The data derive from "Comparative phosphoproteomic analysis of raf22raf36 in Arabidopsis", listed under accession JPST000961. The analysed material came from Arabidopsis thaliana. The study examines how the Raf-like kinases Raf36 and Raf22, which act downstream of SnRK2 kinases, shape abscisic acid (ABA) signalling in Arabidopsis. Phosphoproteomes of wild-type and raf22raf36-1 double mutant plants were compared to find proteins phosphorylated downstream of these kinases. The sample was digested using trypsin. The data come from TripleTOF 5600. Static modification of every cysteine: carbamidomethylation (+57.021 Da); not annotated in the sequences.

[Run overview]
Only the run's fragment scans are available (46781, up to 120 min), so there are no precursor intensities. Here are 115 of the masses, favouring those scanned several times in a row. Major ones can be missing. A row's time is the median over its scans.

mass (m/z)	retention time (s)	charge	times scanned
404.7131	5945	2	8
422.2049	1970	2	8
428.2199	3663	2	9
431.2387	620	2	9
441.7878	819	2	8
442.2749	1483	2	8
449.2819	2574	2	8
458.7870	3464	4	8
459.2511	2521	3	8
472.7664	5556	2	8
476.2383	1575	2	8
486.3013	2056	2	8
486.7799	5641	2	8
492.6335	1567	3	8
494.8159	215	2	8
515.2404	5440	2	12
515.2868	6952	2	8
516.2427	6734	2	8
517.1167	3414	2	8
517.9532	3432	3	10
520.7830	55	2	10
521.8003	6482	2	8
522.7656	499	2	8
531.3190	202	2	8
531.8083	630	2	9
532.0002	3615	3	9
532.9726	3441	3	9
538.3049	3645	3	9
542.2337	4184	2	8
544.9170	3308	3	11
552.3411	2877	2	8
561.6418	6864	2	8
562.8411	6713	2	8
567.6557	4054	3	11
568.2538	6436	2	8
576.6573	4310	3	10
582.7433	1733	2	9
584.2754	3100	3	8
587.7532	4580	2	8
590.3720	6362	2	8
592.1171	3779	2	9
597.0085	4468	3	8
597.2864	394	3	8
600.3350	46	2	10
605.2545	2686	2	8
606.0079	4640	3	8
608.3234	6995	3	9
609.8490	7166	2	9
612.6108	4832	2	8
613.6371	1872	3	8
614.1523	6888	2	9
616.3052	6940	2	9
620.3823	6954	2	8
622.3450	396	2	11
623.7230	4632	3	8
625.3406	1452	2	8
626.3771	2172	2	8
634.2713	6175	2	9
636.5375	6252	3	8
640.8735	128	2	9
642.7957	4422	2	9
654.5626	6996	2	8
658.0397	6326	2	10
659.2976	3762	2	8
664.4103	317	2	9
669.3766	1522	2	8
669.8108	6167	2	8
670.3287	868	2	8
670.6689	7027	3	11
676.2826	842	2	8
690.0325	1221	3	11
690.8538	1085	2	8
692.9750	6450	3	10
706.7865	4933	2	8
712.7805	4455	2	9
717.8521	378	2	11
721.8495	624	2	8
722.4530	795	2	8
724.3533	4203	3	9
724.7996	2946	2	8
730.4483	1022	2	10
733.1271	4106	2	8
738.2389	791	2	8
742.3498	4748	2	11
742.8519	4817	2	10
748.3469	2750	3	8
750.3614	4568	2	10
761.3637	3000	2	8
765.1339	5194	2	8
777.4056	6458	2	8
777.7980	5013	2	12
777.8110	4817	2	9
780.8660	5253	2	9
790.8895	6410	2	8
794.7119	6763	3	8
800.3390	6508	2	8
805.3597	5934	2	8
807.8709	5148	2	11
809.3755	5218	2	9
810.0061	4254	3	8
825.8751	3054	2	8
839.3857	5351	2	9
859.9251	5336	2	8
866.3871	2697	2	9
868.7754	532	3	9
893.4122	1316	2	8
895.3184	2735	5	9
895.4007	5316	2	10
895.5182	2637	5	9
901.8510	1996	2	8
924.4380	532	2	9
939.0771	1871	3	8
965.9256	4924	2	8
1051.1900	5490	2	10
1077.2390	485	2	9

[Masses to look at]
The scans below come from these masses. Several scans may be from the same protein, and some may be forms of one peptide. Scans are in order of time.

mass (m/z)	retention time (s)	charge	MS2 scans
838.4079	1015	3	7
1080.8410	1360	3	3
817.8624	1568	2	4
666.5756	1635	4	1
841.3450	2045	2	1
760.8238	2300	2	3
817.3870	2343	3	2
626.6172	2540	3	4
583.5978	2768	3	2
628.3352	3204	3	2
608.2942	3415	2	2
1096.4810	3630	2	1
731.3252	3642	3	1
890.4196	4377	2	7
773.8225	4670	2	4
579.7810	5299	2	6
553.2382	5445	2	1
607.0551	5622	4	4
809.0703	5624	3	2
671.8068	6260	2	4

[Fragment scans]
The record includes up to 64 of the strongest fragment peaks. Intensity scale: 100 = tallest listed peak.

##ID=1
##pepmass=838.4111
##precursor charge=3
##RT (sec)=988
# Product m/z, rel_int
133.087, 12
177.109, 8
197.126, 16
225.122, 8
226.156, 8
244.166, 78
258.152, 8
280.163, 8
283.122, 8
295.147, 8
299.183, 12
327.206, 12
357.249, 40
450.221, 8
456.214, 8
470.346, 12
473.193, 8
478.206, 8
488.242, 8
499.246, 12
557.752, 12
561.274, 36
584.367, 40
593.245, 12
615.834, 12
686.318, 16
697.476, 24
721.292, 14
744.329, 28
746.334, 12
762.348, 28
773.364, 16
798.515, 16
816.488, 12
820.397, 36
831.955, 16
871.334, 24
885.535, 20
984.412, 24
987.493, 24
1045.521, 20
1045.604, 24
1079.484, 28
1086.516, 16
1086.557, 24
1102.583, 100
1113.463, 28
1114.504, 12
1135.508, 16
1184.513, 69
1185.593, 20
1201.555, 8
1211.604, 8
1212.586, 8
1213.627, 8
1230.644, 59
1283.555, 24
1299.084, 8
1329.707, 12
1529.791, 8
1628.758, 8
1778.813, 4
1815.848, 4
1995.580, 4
Best candidate: RTSS(+79.97)FPDIEAVQGCSTLNLLPK (55%); else RTS(+79.97)SFPDIEAVQGCSTLNLLPK (35%)
The doubt is over which residue is modified.
From: F-box protein (DUF295) (ATFDB2, Q9SXC7)
Labelled peaks, taking the likeliest candidate:
244.166 y2
258.152 b2
357.249 y3
561.274 b5-H3PO4
584.367 y5
615.834 y11++
773.364 b7-H3PO4
798.515 y7
871.334 b7
885.535 y8
984.412 b8
1086.516 b10-H3PO4
1086.557 b20-H3PO4++
1102.583 y10
1113.463 b9
1135.508 b20++
1184.513 b10
1185.593 b11-H3PO4
1213.627 y11-NH3
1230.644 y11
1283.555 b11
1329.707 y12
1529.791 y14

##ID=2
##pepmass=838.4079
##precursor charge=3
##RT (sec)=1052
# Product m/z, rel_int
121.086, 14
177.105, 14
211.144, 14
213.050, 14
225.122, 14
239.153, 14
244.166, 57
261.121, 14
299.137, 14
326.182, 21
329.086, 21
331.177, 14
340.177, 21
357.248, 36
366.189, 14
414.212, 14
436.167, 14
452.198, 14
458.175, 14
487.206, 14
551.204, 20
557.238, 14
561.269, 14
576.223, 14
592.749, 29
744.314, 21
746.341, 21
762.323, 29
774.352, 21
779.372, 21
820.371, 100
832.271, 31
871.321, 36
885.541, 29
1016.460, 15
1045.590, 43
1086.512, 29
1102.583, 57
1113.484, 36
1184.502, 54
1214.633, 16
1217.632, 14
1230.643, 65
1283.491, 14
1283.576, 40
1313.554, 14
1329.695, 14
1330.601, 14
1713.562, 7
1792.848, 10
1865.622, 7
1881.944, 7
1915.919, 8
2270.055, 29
Best candidate: RTSS(+79.97)FPDIEAVQGCSTLNLLPK (50%); else RTS(+79.97)SFPDIEAVQGCSTLNLLPK (30%); else RT(+79.97)SSFPDIEAVQGCSTLNLLPK (15%)
The doubt is over which residue is modified.
From: F-box protein (DUF295) (ATFDB2, Q9SXC7)
Labelled peaks, taking the likeliest candidate:
211.144 int(LP)
244.166 y2
357.248 y3
414.212 b4-H3PO4
436.167 b7++
557.238 b9++
561.269 b5-H3PO4
592.749 b10++
871.321 b7
885.541 y8
1045.590 y9
1086.512 b10-H3PO4
1102.583 y10
1184.502 b10
1230.643 y11
1283.576 b11
1329.695 y12
2270.055 b20

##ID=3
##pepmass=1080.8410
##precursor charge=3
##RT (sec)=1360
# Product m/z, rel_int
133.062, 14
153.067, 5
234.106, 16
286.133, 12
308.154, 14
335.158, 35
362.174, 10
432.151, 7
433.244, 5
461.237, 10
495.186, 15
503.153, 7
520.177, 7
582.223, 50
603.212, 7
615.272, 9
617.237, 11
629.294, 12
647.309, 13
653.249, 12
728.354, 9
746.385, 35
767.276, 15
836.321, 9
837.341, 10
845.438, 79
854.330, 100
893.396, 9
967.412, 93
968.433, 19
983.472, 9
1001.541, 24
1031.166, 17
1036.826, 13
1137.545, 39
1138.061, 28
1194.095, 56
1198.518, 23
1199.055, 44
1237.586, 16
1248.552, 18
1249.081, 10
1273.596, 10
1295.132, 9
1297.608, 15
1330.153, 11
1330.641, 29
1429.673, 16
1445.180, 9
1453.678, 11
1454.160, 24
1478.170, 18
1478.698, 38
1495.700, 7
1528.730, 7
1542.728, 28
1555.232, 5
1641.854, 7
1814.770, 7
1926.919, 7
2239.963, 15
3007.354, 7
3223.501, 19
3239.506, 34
Best candidate: GDIPTYVVGVNAELYSHEDTIISNASCTTN (99%)
From: Glyceraldehyde-3-phosphate dehydrogenase GAPA2, chloroplastic (GAPA2, Q9LPW0)
Labelled peaks:
133.062 y1
234.106 y2
335.158 y3
461.237 int(PTYV)
495.186 y4
582.223 y5
629.294 b6-H2O
647.309 b6
653.249 y6
728.354 b7-H2O
746.385 b7
836.321 y8-H2O
845.438 b8
854.330 y8
967.412 y9
1001.541 b10
1137.545 b21++
1194.095 b22++
1198.518 y22++
1237.586 b23++
1297.608 y24++
1330.153 b25++
1429.673 y26++
1445.180 b27-NH3++
1453.678 b27++
1478.170 y27++
1495.700 b28-NH3++
1926.919 b18-H2O
2239.963 y20
3007.354 b28

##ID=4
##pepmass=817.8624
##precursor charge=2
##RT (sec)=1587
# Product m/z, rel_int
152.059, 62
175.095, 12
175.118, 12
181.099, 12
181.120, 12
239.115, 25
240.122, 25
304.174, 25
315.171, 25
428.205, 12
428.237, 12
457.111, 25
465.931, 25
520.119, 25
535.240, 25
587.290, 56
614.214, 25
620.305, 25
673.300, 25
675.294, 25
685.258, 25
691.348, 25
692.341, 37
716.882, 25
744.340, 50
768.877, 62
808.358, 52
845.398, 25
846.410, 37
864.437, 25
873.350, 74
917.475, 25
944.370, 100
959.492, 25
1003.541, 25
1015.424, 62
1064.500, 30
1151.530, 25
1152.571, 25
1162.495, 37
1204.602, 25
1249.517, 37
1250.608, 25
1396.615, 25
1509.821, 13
Best candidate: SLNASFAATSANS(+79.97)ASR (40%); else SLNASFAATSANSAS(+79.97)R (35%); else SLNASFAAT(+79.97)SANSASR (20%)
The doubt is over which residue is modified.
From: SEC1 family transport protein SLY1 (SLY1, Q9SL48)
Labelled peaks, taking the likeliest candidate:
175.118 y1
315.171 b3
587.290 y6-H3PO4
620.305 b6
685.258 y6
691.348 b7
768.877 precursor-H3PO4++
846.410 b9-NH3
873.350 y8
944.370 y9
1015.424 y10
1064.500 y11-H3PO4
1151.530 y12-H3PO4
1162.495 y11
1249.517 y12

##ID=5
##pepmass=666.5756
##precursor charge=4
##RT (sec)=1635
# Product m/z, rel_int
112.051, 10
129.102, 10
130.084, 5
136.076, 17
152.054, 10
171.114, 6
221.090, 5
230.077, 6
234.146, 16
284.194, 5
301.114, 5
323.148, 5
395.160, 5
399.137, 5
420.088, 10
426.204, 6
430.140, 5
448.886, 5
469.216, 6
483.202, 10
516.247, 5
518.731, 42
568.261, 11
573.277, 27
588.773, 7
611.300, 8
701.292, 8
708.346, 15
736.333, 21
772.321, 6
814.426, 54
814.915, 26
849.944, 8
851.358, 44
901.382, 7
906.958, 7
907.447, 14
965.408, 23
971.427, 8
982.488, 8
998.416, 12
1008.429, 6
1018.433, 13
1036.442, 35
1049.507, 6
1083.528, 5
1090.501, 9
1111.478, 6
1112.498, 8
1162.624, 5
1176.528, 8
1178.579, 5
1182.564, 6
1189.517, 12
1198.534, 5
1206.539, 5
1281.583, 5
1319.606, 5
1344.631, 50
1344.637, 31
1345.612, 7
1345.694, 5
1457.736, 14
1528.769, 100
Best candidate: GRGGSTGYDNAVALPAGGRGDEEELSK (90%)
From: Oxygen-evolving enhancer protein 1-2, chloroplastic (PSBO2, Q9S841)
Labelled peaks:
129.102 y1-H2O
130.084 y1-NH3
136.076 imm. Y
171.114 int(AV)
221.090 int(GY)
230.077 int(DN)
234.146 y2
284.194 int(VAL)
301.114 int(DNA)
448.886 y13+++
483.202 b10++
516.247 b6
518.731 b11++
568.261 b12++
573.277 b7
588.773 y11++
708.346 a8
736.333 b8
814.426 y16++
849.944 y17++
851.358 b9
906.958 y18++
965.408 b10
1018.433 b11-H2O
1036.442 b11
1176.528 y11
1189.517 b13-NH3
1206.539 b13
1344.637 y13
1457.736 y14
1528.769 y15

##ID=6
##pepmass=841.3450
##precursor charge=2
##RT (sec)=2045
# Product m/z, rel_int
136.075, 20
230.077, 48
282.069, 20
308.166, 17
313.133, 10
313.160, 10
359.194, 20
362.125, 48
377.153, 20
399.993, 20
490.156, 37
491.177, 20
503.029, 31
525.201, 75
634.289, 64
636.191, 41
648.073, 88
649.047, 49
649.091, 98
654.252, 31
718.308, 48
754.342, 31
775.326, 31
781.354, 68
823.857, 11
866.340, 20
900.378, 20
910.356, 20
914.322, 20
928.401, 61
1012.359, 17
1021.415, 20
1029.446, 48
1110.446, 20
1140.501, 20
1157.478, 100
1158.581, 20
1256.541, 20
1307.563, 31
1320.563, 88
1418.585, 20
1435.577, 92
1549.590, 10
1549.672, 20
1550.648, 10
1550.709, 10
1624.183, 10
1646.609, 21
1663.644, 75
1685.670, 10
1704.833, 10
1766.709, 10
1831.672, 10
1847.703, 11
Best candidate: KFNDEFM(+15.99)TQYDNN (99%)
From: Glutamate--glyoxylate aminotransferase 1 (GGAT1, Q9LR30)
Labelled peaks:
136.075 imm. Y
230.077 y2-NH3
362.125 y3
377.153 int(M(+15.99)TQ)
525.201 y4
634.289 b5
718.308 b11++
775.326 b12++
781.354 b6
928.401 b7
1029.446 b8
1157.478 b9
1320.563 b10
1418.585 b11-NH3
1435.577 b11
1549.672 b12

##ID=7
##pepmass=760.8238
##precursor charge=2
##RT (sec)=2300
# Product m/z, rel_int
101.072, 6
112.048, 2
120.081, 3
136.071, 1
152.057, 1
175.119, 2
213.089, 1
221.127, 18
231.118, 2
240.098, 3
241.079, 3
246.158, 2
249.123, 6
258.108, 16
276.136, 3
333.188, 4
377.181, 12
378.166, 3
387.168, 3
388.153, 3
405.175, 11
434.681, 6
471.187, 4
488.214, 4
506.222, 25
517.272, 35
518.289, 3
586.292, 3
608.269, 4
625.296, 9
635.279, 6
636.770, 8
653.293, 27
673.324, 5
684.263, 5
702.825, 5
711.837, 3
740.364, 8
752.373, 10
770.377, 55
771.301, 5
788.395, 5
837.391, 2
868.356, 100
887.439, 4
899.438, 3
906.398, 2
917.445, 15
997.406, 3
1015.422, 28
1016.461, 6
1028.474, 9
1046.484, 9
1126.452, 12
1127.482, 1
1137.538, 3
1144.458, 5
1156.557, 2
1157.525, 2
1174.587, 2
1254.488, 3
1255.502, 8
Best candidate: TFQEFPSS(+79.97)PSSAR (98%)
From: Protein kinase domain-containing protein (At5g57610, A0A178UE09)
Labelled peaks:
101.072 imm. Q
120.081 imm. F
175.119 y1
221.127 a2
240.098 int(QE-H2O)
246.158 y2
249.123 b2
258.108 int(QE)
276.136 int(FQ)
333.188 y3
377.181 b3
387.168 int(FQE-H2O)
405.175 int(FQE)
434.681 y8++
488.214 b4-H2O
506.222 b4
517.272 y5
586.292 y6-H3PO4
625.296 a5
635.279 b5-H2O
636.770 y11++
653.293 b5
673.324 y7-H3PO4
684.263 y6
711.837 precursor-H3PO4++
770.377 y8-H3PO4
771.301 y7
868.356 y8
906.398 b8-H3PO4
917.445 y9-H3PO4
997.406 y9-H2O
1015.422 y9
1046.484 y10-H3PO4
1126.452 y10-H2O
1144.458 y10
1255.502 y11-NH3

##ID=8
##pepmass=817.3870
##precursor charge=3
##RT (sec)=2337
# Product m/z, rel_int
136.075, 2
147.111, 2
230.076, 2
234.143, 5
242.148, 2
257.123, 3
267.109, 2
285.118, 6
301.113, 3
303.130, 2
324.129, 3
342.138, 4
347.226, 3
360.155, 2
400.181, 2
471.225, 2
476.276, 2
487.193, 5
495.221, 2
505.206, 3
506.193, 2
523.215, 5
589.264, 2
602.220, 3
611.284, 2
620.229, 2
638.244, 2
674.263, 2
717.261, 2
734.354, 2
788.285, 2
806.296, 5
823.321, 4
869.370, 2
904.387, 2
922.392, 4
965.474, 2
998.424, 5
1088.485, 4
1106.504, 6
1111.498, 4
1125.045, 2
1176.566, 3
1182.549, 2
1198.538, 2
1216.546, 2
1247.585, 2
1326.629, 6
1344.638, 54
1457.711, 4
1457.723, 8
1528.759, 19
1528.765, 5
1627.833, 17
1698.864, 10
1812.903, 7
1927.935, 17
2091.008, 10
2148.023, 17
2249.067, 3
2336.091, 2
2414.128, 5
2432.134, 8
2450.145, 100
Compared with scan 5, the neutral mass is about 213.13 Da lighter. The peaks in common include that scan's y2, y13, y14 and y15. Moved by the same mass: that scan's b11 to 823.321 (b9 here).
Best candidate: GGSTGYDNAVALPAGGRGDEEELSK (99%)
From: Oxygen-evolving enhancer protein 1-2, chloroplastic (PSBO2, Q9S841)
Labelled peaks:
136.075 imm. Y
147.111 y1
230.076 int(DN)
234.143 y2
242.148 int(AVA)
285.118 b4-H2O
301.113 int(DNA)
303.130 b4
342.138 b5-H2O
347.226 y3
360.155 b5
400.181 int(DNAV)
476.276 y4
495.221 a6
505.206 b6-H2O
523.215 b6
620.229 b7-H2O
638.244 b7
734.354 y6
806.296 b9-NH3
823.321 b9
904.387 b10-H2O
922.392 b10
1088.485 b12-H2O
1106.504 b12
1125.045 y22++
1176.566 y11
1247.585 y12
1326.629 y13-H2O
1344.638 y13
1457.723 y14
1528.759 y15
1627.833 y16
1698.864 y17
1812.903 y18
1927.935 y19
2091.008 y20
2148.023 y21
2249.067 y22
2336.091 y23
2450.145 precursor

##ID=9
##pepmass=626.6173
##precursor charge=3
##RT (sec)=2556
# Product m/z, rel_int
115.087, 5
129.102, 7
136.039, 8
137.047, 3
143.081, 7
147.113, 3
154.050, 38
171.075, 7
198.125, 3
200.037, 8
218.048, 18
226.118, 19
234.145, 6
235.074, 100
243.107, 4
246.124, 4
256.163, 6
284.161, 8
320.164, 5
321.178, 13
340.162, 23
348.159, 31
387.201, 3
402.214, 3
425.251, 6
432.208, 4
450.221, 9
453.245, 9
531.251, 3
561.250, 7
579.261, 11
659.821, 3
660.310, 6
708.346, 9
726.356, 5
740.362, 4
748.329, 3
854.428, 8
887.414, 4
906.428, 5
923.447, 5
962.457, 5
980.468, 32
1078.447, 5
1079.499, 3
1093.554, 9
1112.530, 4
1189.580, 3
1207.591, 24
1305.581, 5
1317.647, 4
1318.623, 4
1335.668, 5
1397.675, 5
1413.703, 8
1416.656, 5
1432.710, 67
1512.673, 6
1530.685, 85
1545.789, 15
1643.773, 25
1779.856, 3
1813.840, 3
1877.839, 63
Best candidate: SM(+15.99)IPQNLGS(+79.97)FKEESSK (99%)
From: Patellin-3 (PATL3, Q56Z59)
Labelled peaks:
129.102 y1-H2O
147.113 y1
171.075 b2-CH4SO
198.125 int(PQ-CO)
226.118 int(PQ)
234.145 y2
235.074 b2
243.107 int(QN)
284.161 b3-CH4SO
320.164 a3
321.178 y3
340.162 int(PQN)
348.159 b3
432.208 y4-H2O
450.221 y4
453.245 int(IPQN)
561.250 y5-H2O
579.261 y5
854.428 y7
923.447 y8-H3PO4
980.468 y9-H3PO4
1078.447 y9
1093.554 y10-H3PO4
1207.591 y11-H3PO4
1305.581 y11
1335.668 y12-H3PO4
1432.710 y13-H3PO4
1512.673 y13-H2O
1530.685 y13
1545.789 y14-H3PO4
1643.773 y14
1877.839 precursor

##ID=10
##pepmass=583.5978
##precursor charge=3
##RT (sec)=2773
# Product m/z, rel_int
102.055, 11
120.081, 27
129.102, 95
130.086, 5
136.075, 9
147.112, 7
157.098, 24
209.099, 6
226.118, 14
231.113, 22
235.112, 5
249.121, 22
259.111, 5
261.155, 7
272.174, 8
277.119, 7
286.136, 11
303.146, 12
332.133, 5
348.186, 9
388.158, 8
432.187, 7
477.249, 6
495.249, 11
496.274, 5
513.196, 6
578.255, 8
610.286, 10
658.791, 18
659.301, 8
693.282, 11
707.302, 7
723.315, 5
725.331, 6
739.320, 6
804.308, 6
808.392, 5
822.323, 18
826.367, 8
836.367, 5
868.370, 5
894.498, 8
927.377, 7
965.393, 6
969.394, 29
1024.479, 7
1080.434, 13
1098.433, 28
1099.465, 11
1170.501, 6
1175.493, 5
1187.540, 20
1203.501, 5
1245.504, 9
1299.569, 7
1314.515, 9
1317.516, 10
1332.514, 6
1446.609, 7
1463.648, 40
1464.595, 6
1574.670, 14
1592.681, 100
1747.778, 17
Best candidate: GVEFEYREEDFSNK (99%)
From: Glutathione S-transferase U20 (GSTU20, Q8L7C9)
Labelled peaks:
102.055 imm. E
120.081 imm. F
129.102 a2
130.086 y1-NH3
136.075 imm. Y
147.112 y1
157.098 b2
249.121 int(EF-CO)
261.155 y2
277.119 int(EF)
286.136 b3
348.186 y3
477.249 y4-H2O
495.249 y4
578.255 int(EYRE)
610.286 y5
658.791 y10++
707.302 b6-H2O
723.315 y11-H2O++
739.320 y6
868.370 y7
1024.479 y8
1170.501 y9-NH3
1187.540 y9
1299.569 y10-NH3
1446.609 y11-NH3
1463.648 y11
1574.670 y12-H2O
1592.681 y12

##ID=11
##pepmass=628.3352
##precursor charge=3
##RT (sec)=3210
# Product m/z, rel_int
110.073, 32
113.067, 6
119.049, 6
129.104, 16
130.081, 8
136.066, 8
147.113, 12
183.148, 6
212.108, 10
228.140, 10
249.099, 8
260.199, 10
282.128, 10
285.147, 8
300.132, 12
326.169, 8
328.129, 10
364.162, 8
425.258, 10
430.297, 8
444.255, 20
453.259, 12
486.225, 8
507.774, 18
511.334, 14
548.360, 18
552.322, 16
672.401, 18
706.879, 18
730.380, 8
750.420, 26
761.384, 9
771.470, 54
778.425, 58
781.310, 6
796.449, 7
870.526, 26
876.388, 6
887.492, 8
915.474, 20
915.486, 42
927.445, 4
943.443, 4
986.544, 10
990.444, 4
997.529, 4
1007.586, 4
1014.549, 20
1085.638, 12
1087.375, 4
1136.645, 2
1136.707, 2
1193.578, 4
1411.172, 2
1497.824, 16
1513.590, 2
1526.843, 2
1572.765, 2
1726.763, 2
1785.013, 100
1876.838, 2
Best candidate: NS(+79.97)LRVPEHVVQNGIIK (99%)
From: Ubiquitin carboxyl-terminal hydrolase 24 (UBP24, Q9FPS3)
Labelled peaks:
110.073 imm. H
147.113 y1
260.199 y2
300.132 int(QNG)
326.169 int(VPE)
364.162 int(PEH)
430.297 y4
453.259 b4-H3PO4
507.774 b9-H3PO4++
552.322 b5-H3PO4
672.401 y6
706.879 b13-H3PO4++
771.470 y7
778.425 b7-H3PO4
870.526 y8
876.388 b7
915.474 b8-H3PO4
1007.586 y9
1014.549 b9-H3PO4
1136.645 y10
1193.578 b10-H2O

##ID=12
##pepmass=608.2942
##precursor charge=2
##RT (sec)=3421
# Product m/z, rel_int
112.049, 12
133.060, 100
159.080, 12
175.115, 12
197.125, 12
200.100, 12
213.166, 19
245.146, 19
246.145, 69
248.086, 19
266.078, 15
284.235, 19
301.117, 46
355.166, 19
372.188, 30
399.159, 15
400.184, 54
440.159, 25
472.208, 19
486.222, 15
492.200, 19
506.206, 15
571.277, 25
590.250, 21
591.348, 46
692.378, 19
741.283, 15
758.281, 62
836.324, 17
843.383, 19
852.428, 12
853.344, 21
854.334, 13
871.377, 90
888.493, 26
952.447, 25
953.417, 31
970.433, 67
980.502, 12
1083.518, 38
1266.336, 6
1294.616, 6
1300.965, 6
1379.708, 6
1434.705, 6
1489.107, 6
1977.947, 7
Best candidate: DANVDDQIVLN (99%)
From: Large ribosomal subunit protein bL21c (RPL21, P51412)
Labelled peaks:
133.060 y1
246.145 y2
301.117 b3
372.188 a4
400.184 b4
741.283 b7-NH3
758.281 b7
843.383 a8
854.334 b8-NH3
871.377 b8
952.447 b9-H2O
953.417 b9-NH3
970.433 b9
1083.518 b10

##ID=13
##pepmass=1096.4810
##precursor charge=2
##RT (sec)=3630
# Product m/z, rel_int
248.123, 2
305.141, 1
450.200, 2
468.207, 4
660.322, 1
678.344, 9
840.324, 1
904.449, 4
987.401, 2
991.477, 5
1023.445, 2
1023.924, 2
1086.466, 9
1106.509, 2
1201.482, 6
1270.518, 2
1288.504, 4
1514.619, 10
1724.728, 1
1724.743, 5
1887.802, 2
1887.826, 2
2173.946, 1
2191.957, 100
Best candidate: NDNSHGTNFVDSPEPIYGTQ (99%)
From: Assimilatory sulfite reductase (ferredoxin), chloroplastic (SIR, Q9LZ66)
Labelled peaks:
248.123 y2
305.141 y3
450.200 y4-H2O
468.207 y4
660.322 y6-H2O
678.344 y6
840.324 b8
904.449 y8
987.401 b9
991.477 y9
1023.445 b19++
1086.466 b10
1106.509 y10
1201.482 b11
1270.518 b12-H2O
1288.504 b12
1514.619 b14
1724.743 b16
1887.826 b17
2191.957 precursor

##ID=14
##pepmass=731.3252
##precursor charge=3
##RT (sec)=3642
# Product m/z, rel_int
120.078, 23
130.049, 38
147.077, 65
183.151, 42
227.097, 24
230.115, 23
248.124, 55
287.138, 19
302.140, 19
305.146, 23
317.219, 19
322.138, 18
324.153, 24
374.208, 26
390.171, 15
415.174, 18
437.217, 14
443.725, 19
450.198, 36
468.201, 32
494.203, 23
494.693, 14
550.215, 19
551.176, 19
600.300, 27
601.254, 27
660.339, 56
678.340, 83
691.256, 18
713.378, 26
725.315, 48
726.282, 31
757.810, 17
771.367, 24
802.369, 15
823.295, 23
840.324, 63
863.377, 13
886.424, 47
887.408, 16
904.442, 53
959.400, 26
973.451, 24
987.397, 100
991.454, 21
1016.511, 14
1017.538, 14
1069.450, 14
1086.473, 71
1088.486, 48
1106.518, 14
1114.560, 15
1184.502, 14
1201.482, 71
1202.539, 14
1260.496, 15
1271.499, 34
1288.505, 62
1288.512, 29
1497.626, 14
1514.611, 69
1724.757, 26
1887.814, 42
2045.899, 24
Same neutral mass as scan 13, in a different charge state and at about the same time. Recurring here: that scan's b16, b17, y2, y3, y4, y6, y8 and y10.
Best candidate: NDNSHGTNFVDSPEPIYGTQ (99%)
From: Assimilatory sulfite reductase (ferredoxin), chloroplastic (SIR, Q9LZ66)
Labelled peaks:
120.078 imm. F
130.049 y1-NH3
147.077 y1
230.115 y2-H2O
248.124 y2
287.138 y3-H2O
305.146 y3
322.138 int(YGT)
324.153 int(PEP)
374.208 int(PIY)
450.198 y4-H2O
468.201 y4
494.203 b9++
551.176 b5-NH3
600.300 int(PEPIY)
601.254 b11++
660.339 y6-H2O
678.340 y6
725.315 precursor-H2O+++
726.282 b7
757.810 b14++
823.295 b8-NH3
840.324 b8
886.424 y8-H2O
887.408 y8-NH3
904.442 y8
959.400 a9
973.451 y9-H2O
987.397 b9
991.454 y9
1069.450 b10-NH3
1086.473 b10
1088.486 y10-H2O
1106.518 y10
1201.482 b11
1271.499 b12-NH3
1288.512 b12
1514.611 b14
1724.757 b16
1887.814 b17
2045.899 b19

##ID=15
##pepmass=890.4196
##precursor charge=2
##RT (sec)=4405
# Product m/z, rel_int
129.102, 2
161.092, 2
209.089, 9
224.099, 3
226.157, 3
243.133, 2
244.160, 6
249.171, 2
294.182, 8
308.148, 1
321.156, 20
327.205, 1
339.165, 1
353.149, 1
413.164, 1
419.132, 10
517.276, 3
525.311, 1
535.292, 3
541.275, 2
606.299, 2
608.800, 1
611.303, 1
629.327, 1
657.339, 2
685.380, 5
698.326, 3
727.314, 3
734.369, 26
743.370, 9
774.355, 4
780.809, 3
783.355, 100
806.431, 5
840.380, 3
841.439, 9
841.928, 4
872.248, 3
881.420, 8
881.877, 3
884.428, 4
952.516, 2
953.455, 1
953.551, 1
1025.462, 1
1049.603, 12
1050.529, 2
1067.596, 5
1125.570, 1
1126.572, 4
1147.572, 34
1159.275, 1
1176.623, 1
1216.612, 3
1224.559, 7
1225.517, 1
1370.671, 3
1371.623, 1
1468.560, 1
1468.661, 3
Best candidate: LTPPGS(+79.97)PPILSASGT(+79.97)PK (85%); else LTPPGS(+79.97)PPILSAS(+79.97)GTPK (10%); else LTPPGS(+79.97)PPILS(+79.97)ASGTPK (5%)
The doubt is over which residue is modified.
From: Uncharacterized protein At4g15545 (At4g15545, Q93W28)
Labelled peaks, taking the likeliest candidate:
129.102 y1-H2O
226.157 y2-H2O
294.182 b3-H2O
327.205 y3-H3PO4
419.132 int(PPGS(+79.97))
525.311 y11-H3PO4++
535.292 b6-H3PO4
608.800 y12-H3PO4++
629.327 y7-H3PO4
727.314 y7
734.369 y15-H3PO4++
774.355 y15-H2O++
783.355 y15++
840.380 y8
841.439 precursor-H3PO4++
881.420 precursor-H2O++
953.455 y9
1049.603 y11-H3PO4
1050.529 y10
1147.572 y11
1216.612 y12-H3PO4
1370.671 y14-H3PO4
1371.623 y13
1468.661 y14

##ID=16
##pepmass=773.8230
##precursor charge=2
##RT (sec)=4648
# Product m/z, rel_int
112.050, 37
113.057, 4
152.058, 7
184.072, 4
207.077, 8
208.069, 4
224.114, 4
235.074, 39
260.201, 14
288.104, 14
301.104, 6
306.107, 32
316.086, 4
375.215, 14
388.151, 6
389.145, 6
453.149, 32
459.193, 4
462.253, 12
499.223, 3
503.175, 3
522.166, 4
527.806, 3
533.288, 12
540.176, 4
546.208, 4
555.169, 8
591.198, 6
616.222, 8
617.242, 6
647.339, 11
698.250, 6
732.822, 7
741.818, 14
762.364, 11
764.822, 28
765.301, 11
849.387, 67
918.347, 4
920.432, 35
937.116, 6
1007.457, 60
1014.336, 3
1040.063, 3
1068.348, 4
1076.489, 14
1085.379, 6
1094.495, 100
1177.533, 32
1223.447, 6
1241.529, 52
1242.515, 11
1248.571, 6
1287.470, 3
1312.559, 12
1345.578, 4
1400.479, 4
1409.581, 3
Best candidate: M(+15.99)SAM(+15.99)SSASDNASDLK (99%)
From: ATP synthase gamma chain 1, chloroplastic (ATPC1, Q01908)
Labelled peaks:
207.077 a2
235.074 b2
260.201 y2
288.104 b3-H2O
306.107 b3
389.145 b4-CH4SO
453.149 b4
462.253 y4
522.166 b5-H2O
533.288 y5
540.176 b5
647.339 y6
698.250 b7
741.818 precursor-CH4SO++
762.364 y7
764.822 precursor-H2O++
765.301 precursor-NH3++
849.387 y8
920.432 y9
1007.457 y10
1014.336 b10
1068.348 b11-NH3
1076.489 y11-H2O
1085.379 b11
1094.495 y11
1177.533 y12-CH4SO
1223.447 b13-CH4SO
1241.529 y12
1248.571 y13-CH4SO
1287.470 b13
1312.559 y13

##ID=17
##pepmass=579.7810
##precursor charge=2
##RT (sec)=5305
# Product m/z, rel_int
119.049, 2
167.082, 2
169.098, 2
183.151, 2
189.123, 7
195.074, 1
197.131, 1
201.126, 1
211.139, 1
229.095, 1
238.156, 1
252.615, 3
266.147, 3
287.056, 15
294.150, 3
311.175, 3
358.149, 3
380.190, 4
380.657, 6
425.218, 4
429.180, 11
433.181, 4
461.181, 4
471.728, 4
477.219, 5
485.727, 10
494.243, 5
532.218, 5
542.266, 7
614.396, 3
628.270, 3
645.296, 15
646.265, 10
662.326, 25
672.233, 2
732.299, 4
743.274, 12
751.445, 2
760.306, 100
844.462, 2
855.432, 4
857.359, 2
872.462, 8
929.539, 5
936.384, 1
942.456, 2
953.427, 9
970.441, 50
Best candidate: APS(+79.97)PVNNPLLG (90%); else PAS(+79.97)PVNNPLLG (5%)
The peaks leave doubt about the order of one residue pair.
From: Protein TOPLESS (TPL, Q94AI7) (or a close relative)
Labelled peaks, taking the likeliest candidate:
169.098 b2
189.123 y2
197.131 int(PV)
229.095 int(NN)
311.175 int(PVN)
425.218 int(PVNN)
461.181 int(PS(+79.97)PV)
532.218 b5
646.265 b6
662.326 b7-H3PO4
743.274 b7-NH3
760.306 b7
857.359 b8
872.462 b9-H3PO4
970.441 b9

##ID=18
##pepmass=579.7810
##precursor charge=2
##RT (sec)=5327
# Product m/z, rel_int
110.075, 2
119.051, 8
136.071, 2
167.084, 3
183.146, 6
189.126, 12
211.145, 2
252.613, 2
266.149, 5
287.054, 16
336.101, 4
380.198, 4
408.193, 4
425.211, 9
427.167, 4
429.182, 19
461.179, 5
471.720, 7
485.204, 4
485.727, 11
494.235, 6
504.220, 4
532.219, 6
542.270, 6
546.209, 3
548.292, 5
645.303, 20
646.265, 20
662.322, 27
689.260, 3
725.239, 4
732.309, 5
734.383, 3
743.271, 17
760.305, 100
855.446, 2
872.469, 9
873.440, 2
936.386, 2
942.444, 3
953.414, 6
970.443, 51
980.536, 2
The same precursor as scan 17 and at about the same time. Shared peaks include that scan's b5, b6, b7, b9 and y2.
Best candidate: APS(+79.97)PVNNPLLG (95%)
From: Protein TOPLESS (TPL, Q94AI7) (or a close relative)
Labelled peaks:
189.126 y2
211.145 int(PL)
336.101 b3
461.179 int(PS(+79.97)PV)
532.219 b5
548.292 b6-H3PO4
646.265 b6
662.322 b7-H3PO4
732.309 a7
743.271 b7-NH3
760.305 b7
872.469 b9-H3PO4
942.444 a9
953.414 b9-NH3
970.443 b9

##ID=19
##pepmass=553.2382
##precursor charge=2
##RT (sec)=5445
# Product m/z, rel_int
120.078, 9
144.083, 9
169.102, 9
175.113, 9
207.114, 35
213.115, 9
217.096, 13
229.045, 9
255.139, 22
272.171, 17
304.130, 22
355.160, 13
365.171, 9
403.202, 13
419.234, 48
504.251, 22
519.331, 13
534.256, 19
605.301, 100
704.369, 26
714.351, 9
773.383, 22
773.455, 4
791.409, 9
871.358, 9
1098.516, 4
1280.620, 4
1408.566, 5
Best candidate: S(+79.97)FSVADFPR (60%); else SFS(+79.97)VADFPR (35%)
The doubt is over which residue is modified.
From: Protein OXIDATIVE STRESS 3 LIKE 1 (O3L1, Q9C593)
Labelled peaks, taking the likeliest candidate:
120.078 imm. F
217.096 b2-H3PO4
255.139 y2-NH3
272.171 y2
304.130 b3-H3PO4
403.202 b4-H3PO4
419.234 y3
504.251 precursor-H3PO4++
534.256 y4
605.301 y5
704.369 y6
773.383 y7-H2O
791.409 y7

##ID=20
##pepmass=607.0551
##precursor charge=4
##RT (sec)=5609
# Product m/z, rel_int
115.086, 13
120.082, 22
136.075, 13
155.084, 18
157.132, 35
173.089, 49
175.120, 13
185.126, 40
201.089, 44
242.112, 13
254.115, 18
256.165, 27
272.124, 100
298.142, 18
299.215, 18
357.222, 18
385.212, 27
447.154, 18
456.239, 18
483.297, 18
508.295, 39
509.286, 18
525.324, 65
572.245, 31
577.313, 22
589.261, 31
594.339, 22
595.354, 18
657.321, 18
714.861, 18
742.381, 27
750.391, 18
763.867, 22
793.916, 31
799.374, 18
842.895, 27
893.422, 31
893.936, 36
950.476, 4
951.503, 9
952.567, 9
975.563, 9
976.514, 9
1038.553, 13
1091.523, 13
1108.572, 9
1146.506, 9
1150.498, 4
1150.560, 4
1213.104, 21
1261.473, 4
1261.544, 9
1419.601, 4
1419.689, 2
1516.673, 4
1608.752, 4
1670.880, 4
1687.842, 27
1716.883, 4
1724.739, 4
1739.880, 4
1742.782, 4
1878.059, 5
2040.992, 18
Best candidate: AEALAALTSAFNSS(+79.97)PSSKSPPRR (35%); else AEALAALTSAFNSSPSSKS(+79.97)PPRR (35%); else AEALAALTSAFNS(+79.97)SPSSKSPPRR (20%)
The doubt is over which residue is modified.
From: Villin-3 (VLN3, O81645)
Labelled peaks, taking the likeliest candidate:
120.082 imm. F
175.120 y1
201.089 b2
254.115 b3-H2O
256.165 int(ALA)
272.124 b3
385.212 b4
456.239 b5
508.295 y4-NH3
525.324 y4
594.339 y5-H2O
657.321 y18+++
714.861 y13-H3PO4++
742.381 y21+++
750.391 y14-H3PO4++
763.867 y13++
793.916 y15-H3PO4++
799.374 y14++
842.895 y15++
893.422 y16++
950.476 b20-H3PO4++
1213.104 precursor++
1687.842 y16-H3PO4
2040.992 y19

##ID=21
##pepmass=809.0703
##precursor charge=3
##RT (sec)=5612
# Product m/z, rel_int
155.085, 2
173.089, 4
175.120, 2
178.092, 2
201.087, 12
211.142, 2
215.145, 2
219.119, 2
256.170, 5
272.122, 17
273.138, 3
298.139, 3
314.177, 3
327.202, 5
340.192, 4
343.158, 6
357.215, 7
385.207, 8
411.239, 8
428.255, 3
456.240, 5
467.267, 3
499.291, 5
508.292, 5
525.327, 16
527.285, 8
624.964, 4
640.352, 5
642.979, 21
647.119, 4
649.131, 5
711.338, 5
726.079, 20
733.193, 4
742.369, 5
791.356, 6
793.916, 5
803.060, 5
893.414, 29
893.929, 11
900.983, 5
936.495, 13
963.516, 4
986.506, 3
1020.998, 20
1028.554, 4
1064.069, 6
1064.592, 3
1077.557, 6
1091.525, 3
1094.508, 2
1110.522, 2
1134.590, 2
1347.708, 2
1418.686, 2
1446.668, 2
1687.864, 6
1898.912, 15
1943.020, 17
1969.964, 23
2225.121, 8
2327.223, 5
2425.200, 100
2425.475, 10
Best candidate: AEALAALTSAFNSSPSSKS(+79.97)PPRR (50%); else AEALAALTSAFNSSPSS(+79.97)KSPPRR (15%); else AEALAALTSAFNSS(+79.97)PSSKSPPRR (10%); else AEALAALTSAFNSSPS(+79.97)SKSPPRR (5%); else other (20%)
The doubt is over which residue is modified.
From: Villin-3 (VLN3, O81645)
Labelled peaks, taking the likeliest candidate:
175.120 y1
201.087 b2
272.122 b3
327.202 int(ALAA)
357.215 a4
385.207 b4
411.239 y3-NH3
456.240 b5
499.291 a6
508.292 y4-NH3
525.327 y4
527.285 b6
742.369 y21+++
793.916 y15-H3PO4++
803.060 precursor-H2O+++
893.414 y16++
900.983 y17-H3PO4++
936.495 y18-H3PO4++
1020.998 y19++
1028.554 b11-H2O
1064.069 y21-H3PO4++
1077.557 y20++
1091.525 y9
1687.864 y16-H3PO4
1898.912 y17
1943.020 y19-H3PO4
1969.964 y18
2225.121 y21
2425.200 precursor

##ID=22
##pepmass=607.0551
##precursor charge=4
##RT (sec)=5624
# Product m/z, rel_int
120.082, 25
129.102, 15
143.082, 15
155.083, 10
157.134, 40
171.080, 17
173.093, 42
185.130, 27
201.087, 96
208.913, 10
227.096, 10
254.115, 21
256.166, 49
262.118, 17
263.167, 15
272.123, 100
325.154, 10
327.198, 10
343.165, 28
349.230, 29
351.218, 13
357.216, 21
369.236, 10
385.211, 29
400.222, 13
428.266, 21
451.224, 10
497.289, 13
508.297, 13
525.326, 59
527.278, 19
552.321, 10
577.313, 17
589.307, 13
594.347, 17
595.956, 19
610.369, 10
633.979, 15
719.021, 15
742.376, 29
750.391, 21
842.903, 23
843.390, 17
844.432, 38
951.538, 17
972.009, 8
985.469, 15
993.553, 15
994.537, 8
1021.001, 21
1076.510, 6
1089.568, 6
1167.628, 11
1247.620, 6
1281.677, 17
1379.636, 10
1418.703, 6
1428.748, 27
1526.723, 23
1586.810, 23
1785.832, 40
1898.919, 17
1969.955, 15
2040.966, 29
Best candidate: AEALAALTSAFNSSPSSKS(+79.97)PPRR (70%); else AEALAALTSAFNSS(+79.97)PSSKSPPRR (10%); else AEALAALTSAFNSSPS(+79.97)SKSPPRR (5%); else AEALAALTSAFNSSPSS(+79.97)KSPPRR (5%)
The doubt is over which residue is modified.
From: Villin-3 (VLN3, O81645)
Labelled peaks, taking the likeliest candidate:
120.082 imm. F
143.082 int(AA)
157.134 int(AL-CO)
173.093 a2
185.130 int(AL)
201.087 b2
254.115 b3-H2O
256.166 int(ALA)
262.118 int(FN)
263.167 y4++
272.123 b3
351.218 int(PPR)
357.216 a4
385.211 b4
400.222 int(PSSK)
428.266 y3
497.289 y9-H3PO4++
508.297 y4-NH3
525.326 y4
527.278 b6
594.347 y5-H3PO4
595.956 y16+++
742.376 y21+++
750.391 y14-H3PO4++
842.903 y15++
844.432 y16-H3PO4++
972.009 y19-H3PO4++
985.469 y18++
993.553 y9-H3PO4
1021.001 y19++
1167.628 y11-H3PO4
1247.620 b13
1281.677 y12-H3PO4
1379.636 y12
1428.748 y13-H3PO4
1526.723 y13
1586.810 y15-H3PO4
1785.832 y16
1898.919 y17
1969.955 y18
2040.966 y19

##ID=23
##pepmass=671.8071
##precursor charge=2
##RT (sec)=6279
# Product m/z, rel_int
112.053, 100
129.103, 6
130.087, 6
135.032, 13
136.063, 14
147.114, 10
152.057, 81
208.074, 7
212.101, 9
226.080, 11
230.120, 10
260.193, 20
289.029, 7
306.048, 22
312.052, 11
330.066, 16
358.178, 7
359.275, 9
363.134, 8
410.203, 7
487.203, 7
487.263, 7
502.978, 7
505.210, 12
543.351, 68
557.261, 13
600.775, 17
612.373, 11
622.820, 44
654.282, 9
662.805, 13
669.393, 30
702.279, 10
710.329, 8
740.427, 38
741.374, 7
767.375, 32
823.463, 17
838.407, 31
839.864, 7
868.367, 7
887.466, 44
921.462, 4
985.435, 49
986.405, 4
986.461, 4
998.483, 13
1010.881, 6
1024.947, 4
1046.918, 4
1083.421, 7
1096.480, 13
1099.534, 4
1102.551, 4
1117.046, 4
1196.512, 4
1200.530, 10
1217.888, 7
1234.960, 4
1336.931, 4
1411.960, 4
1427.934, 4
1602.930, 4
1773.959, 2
Best candidate: AASQM(+15.99)AGS(+79.97)PSVLK (99%)
From: Dentin sialophosphoprotein-like protein (T5N23_120, Q9M1S4)
Labelled peaks:
129.103 y1-H2O
130.087 y1-NH3
147.114 y1
212.101 b3-H2O
260.193 y2
358.178 b4
363.134 int(SQM(+15.99))
487.203 b5-H2O
505.210 b5
543.351 y5
557.261 y10++
600.775 y11++
612.373 y6-H3PO4
622.820 precursor-H3PO4++
662.805 precursor-H2O++
669.393 y7-H3PO4
702.279 b8-H3PO4
740.427 y8-H3PO4
767.375 y7
838.407 y8
887.466 y9-H3PO4
985.435 y9
1083.421 b11
1096.480 y10-NH3
1102.551 y11-H3PO4
1196.512 b12
1200.530 y11

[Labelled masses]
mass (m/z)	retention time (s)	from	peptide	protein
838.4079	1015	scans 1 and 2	RTSS(+79.97)FPDIEAVQGCSTLNLLPK (site uncertain)	ATFDB2
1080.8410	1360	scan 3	GDIPTYVVGVNAELYSHEDTIISNASCTTN	GAPA2
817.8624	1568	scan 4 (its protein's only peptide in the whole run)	SLNASFAATSANS(+79.97)ASR (site uncertain)	SLY1 (rests on one peptide)
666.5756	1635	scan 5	GRGGSTGYDNAVALPAGGRGDEEELSK	PSBO2
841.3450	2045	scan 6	KFNDEFM(+15.99)TQYDNN	GGAT1
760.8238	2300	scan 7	TFQEFPSS(+79.97)PSSAR	Protein kinase domain-containing protein (A0A178UE09)
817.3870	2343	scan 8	GGSTGYDNAVALPAGGRGDEEELSK	PSBO2
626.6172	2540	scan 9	SM(+15.99)IPQNLGS(+79.97)FKEESSK	PATL3
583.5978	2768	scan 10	GVEFEYREEDFSNK	GSTU20
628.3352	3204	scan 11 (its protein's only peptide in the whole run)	NS(+79.97)LRVPEHVVQNGIIK	UBP24 (rests on one peptide)
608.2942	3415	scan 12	DANVDDQIVLN	RPL21
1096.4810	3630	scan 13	NDNSHGTNFVDSPEPIYGTQ	SIR
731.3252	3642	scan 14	NDNSHGTNFVDSPEPIYGTQ	SIR
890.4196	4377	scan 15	LTPPGS(+79.97)PPILSASGT(+79.97)PK (site uncertain)	At4g15545
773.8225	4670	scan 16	M(+15.99)SAM(+15.99)SSASDNASDLK	ATPC1
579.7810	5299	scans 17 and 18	APS(+79.97)PVNNPLLG	TPL (or a close relative)
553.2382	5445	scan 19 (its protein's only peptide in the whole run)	S(+79.97)FSVADFPR (site uncertain)	O3L1 (rests on one peptide)
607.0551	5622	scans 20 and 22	AEALAALTSAFNSSPSSKS(+79.97)PPRR (site uncertain)	VLN3
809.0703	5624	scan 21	AEALAALTSAFNSSPSSKS(+79.97)PPRR (site uncertain)	VLN3
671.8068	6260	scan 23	AASQM(+15.99)AGS(+79.97)PSVLK	Dentin sialophosphoprotein-like protein (Q9M1S4)

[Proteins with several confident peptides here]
- Scans 5 and 8: 2 peptides of Oxygen-evolving enhancer protein 1-2, chloroplastic (PSBO2, Q9S841). These scans cover residues 245-271 of its 331 residues.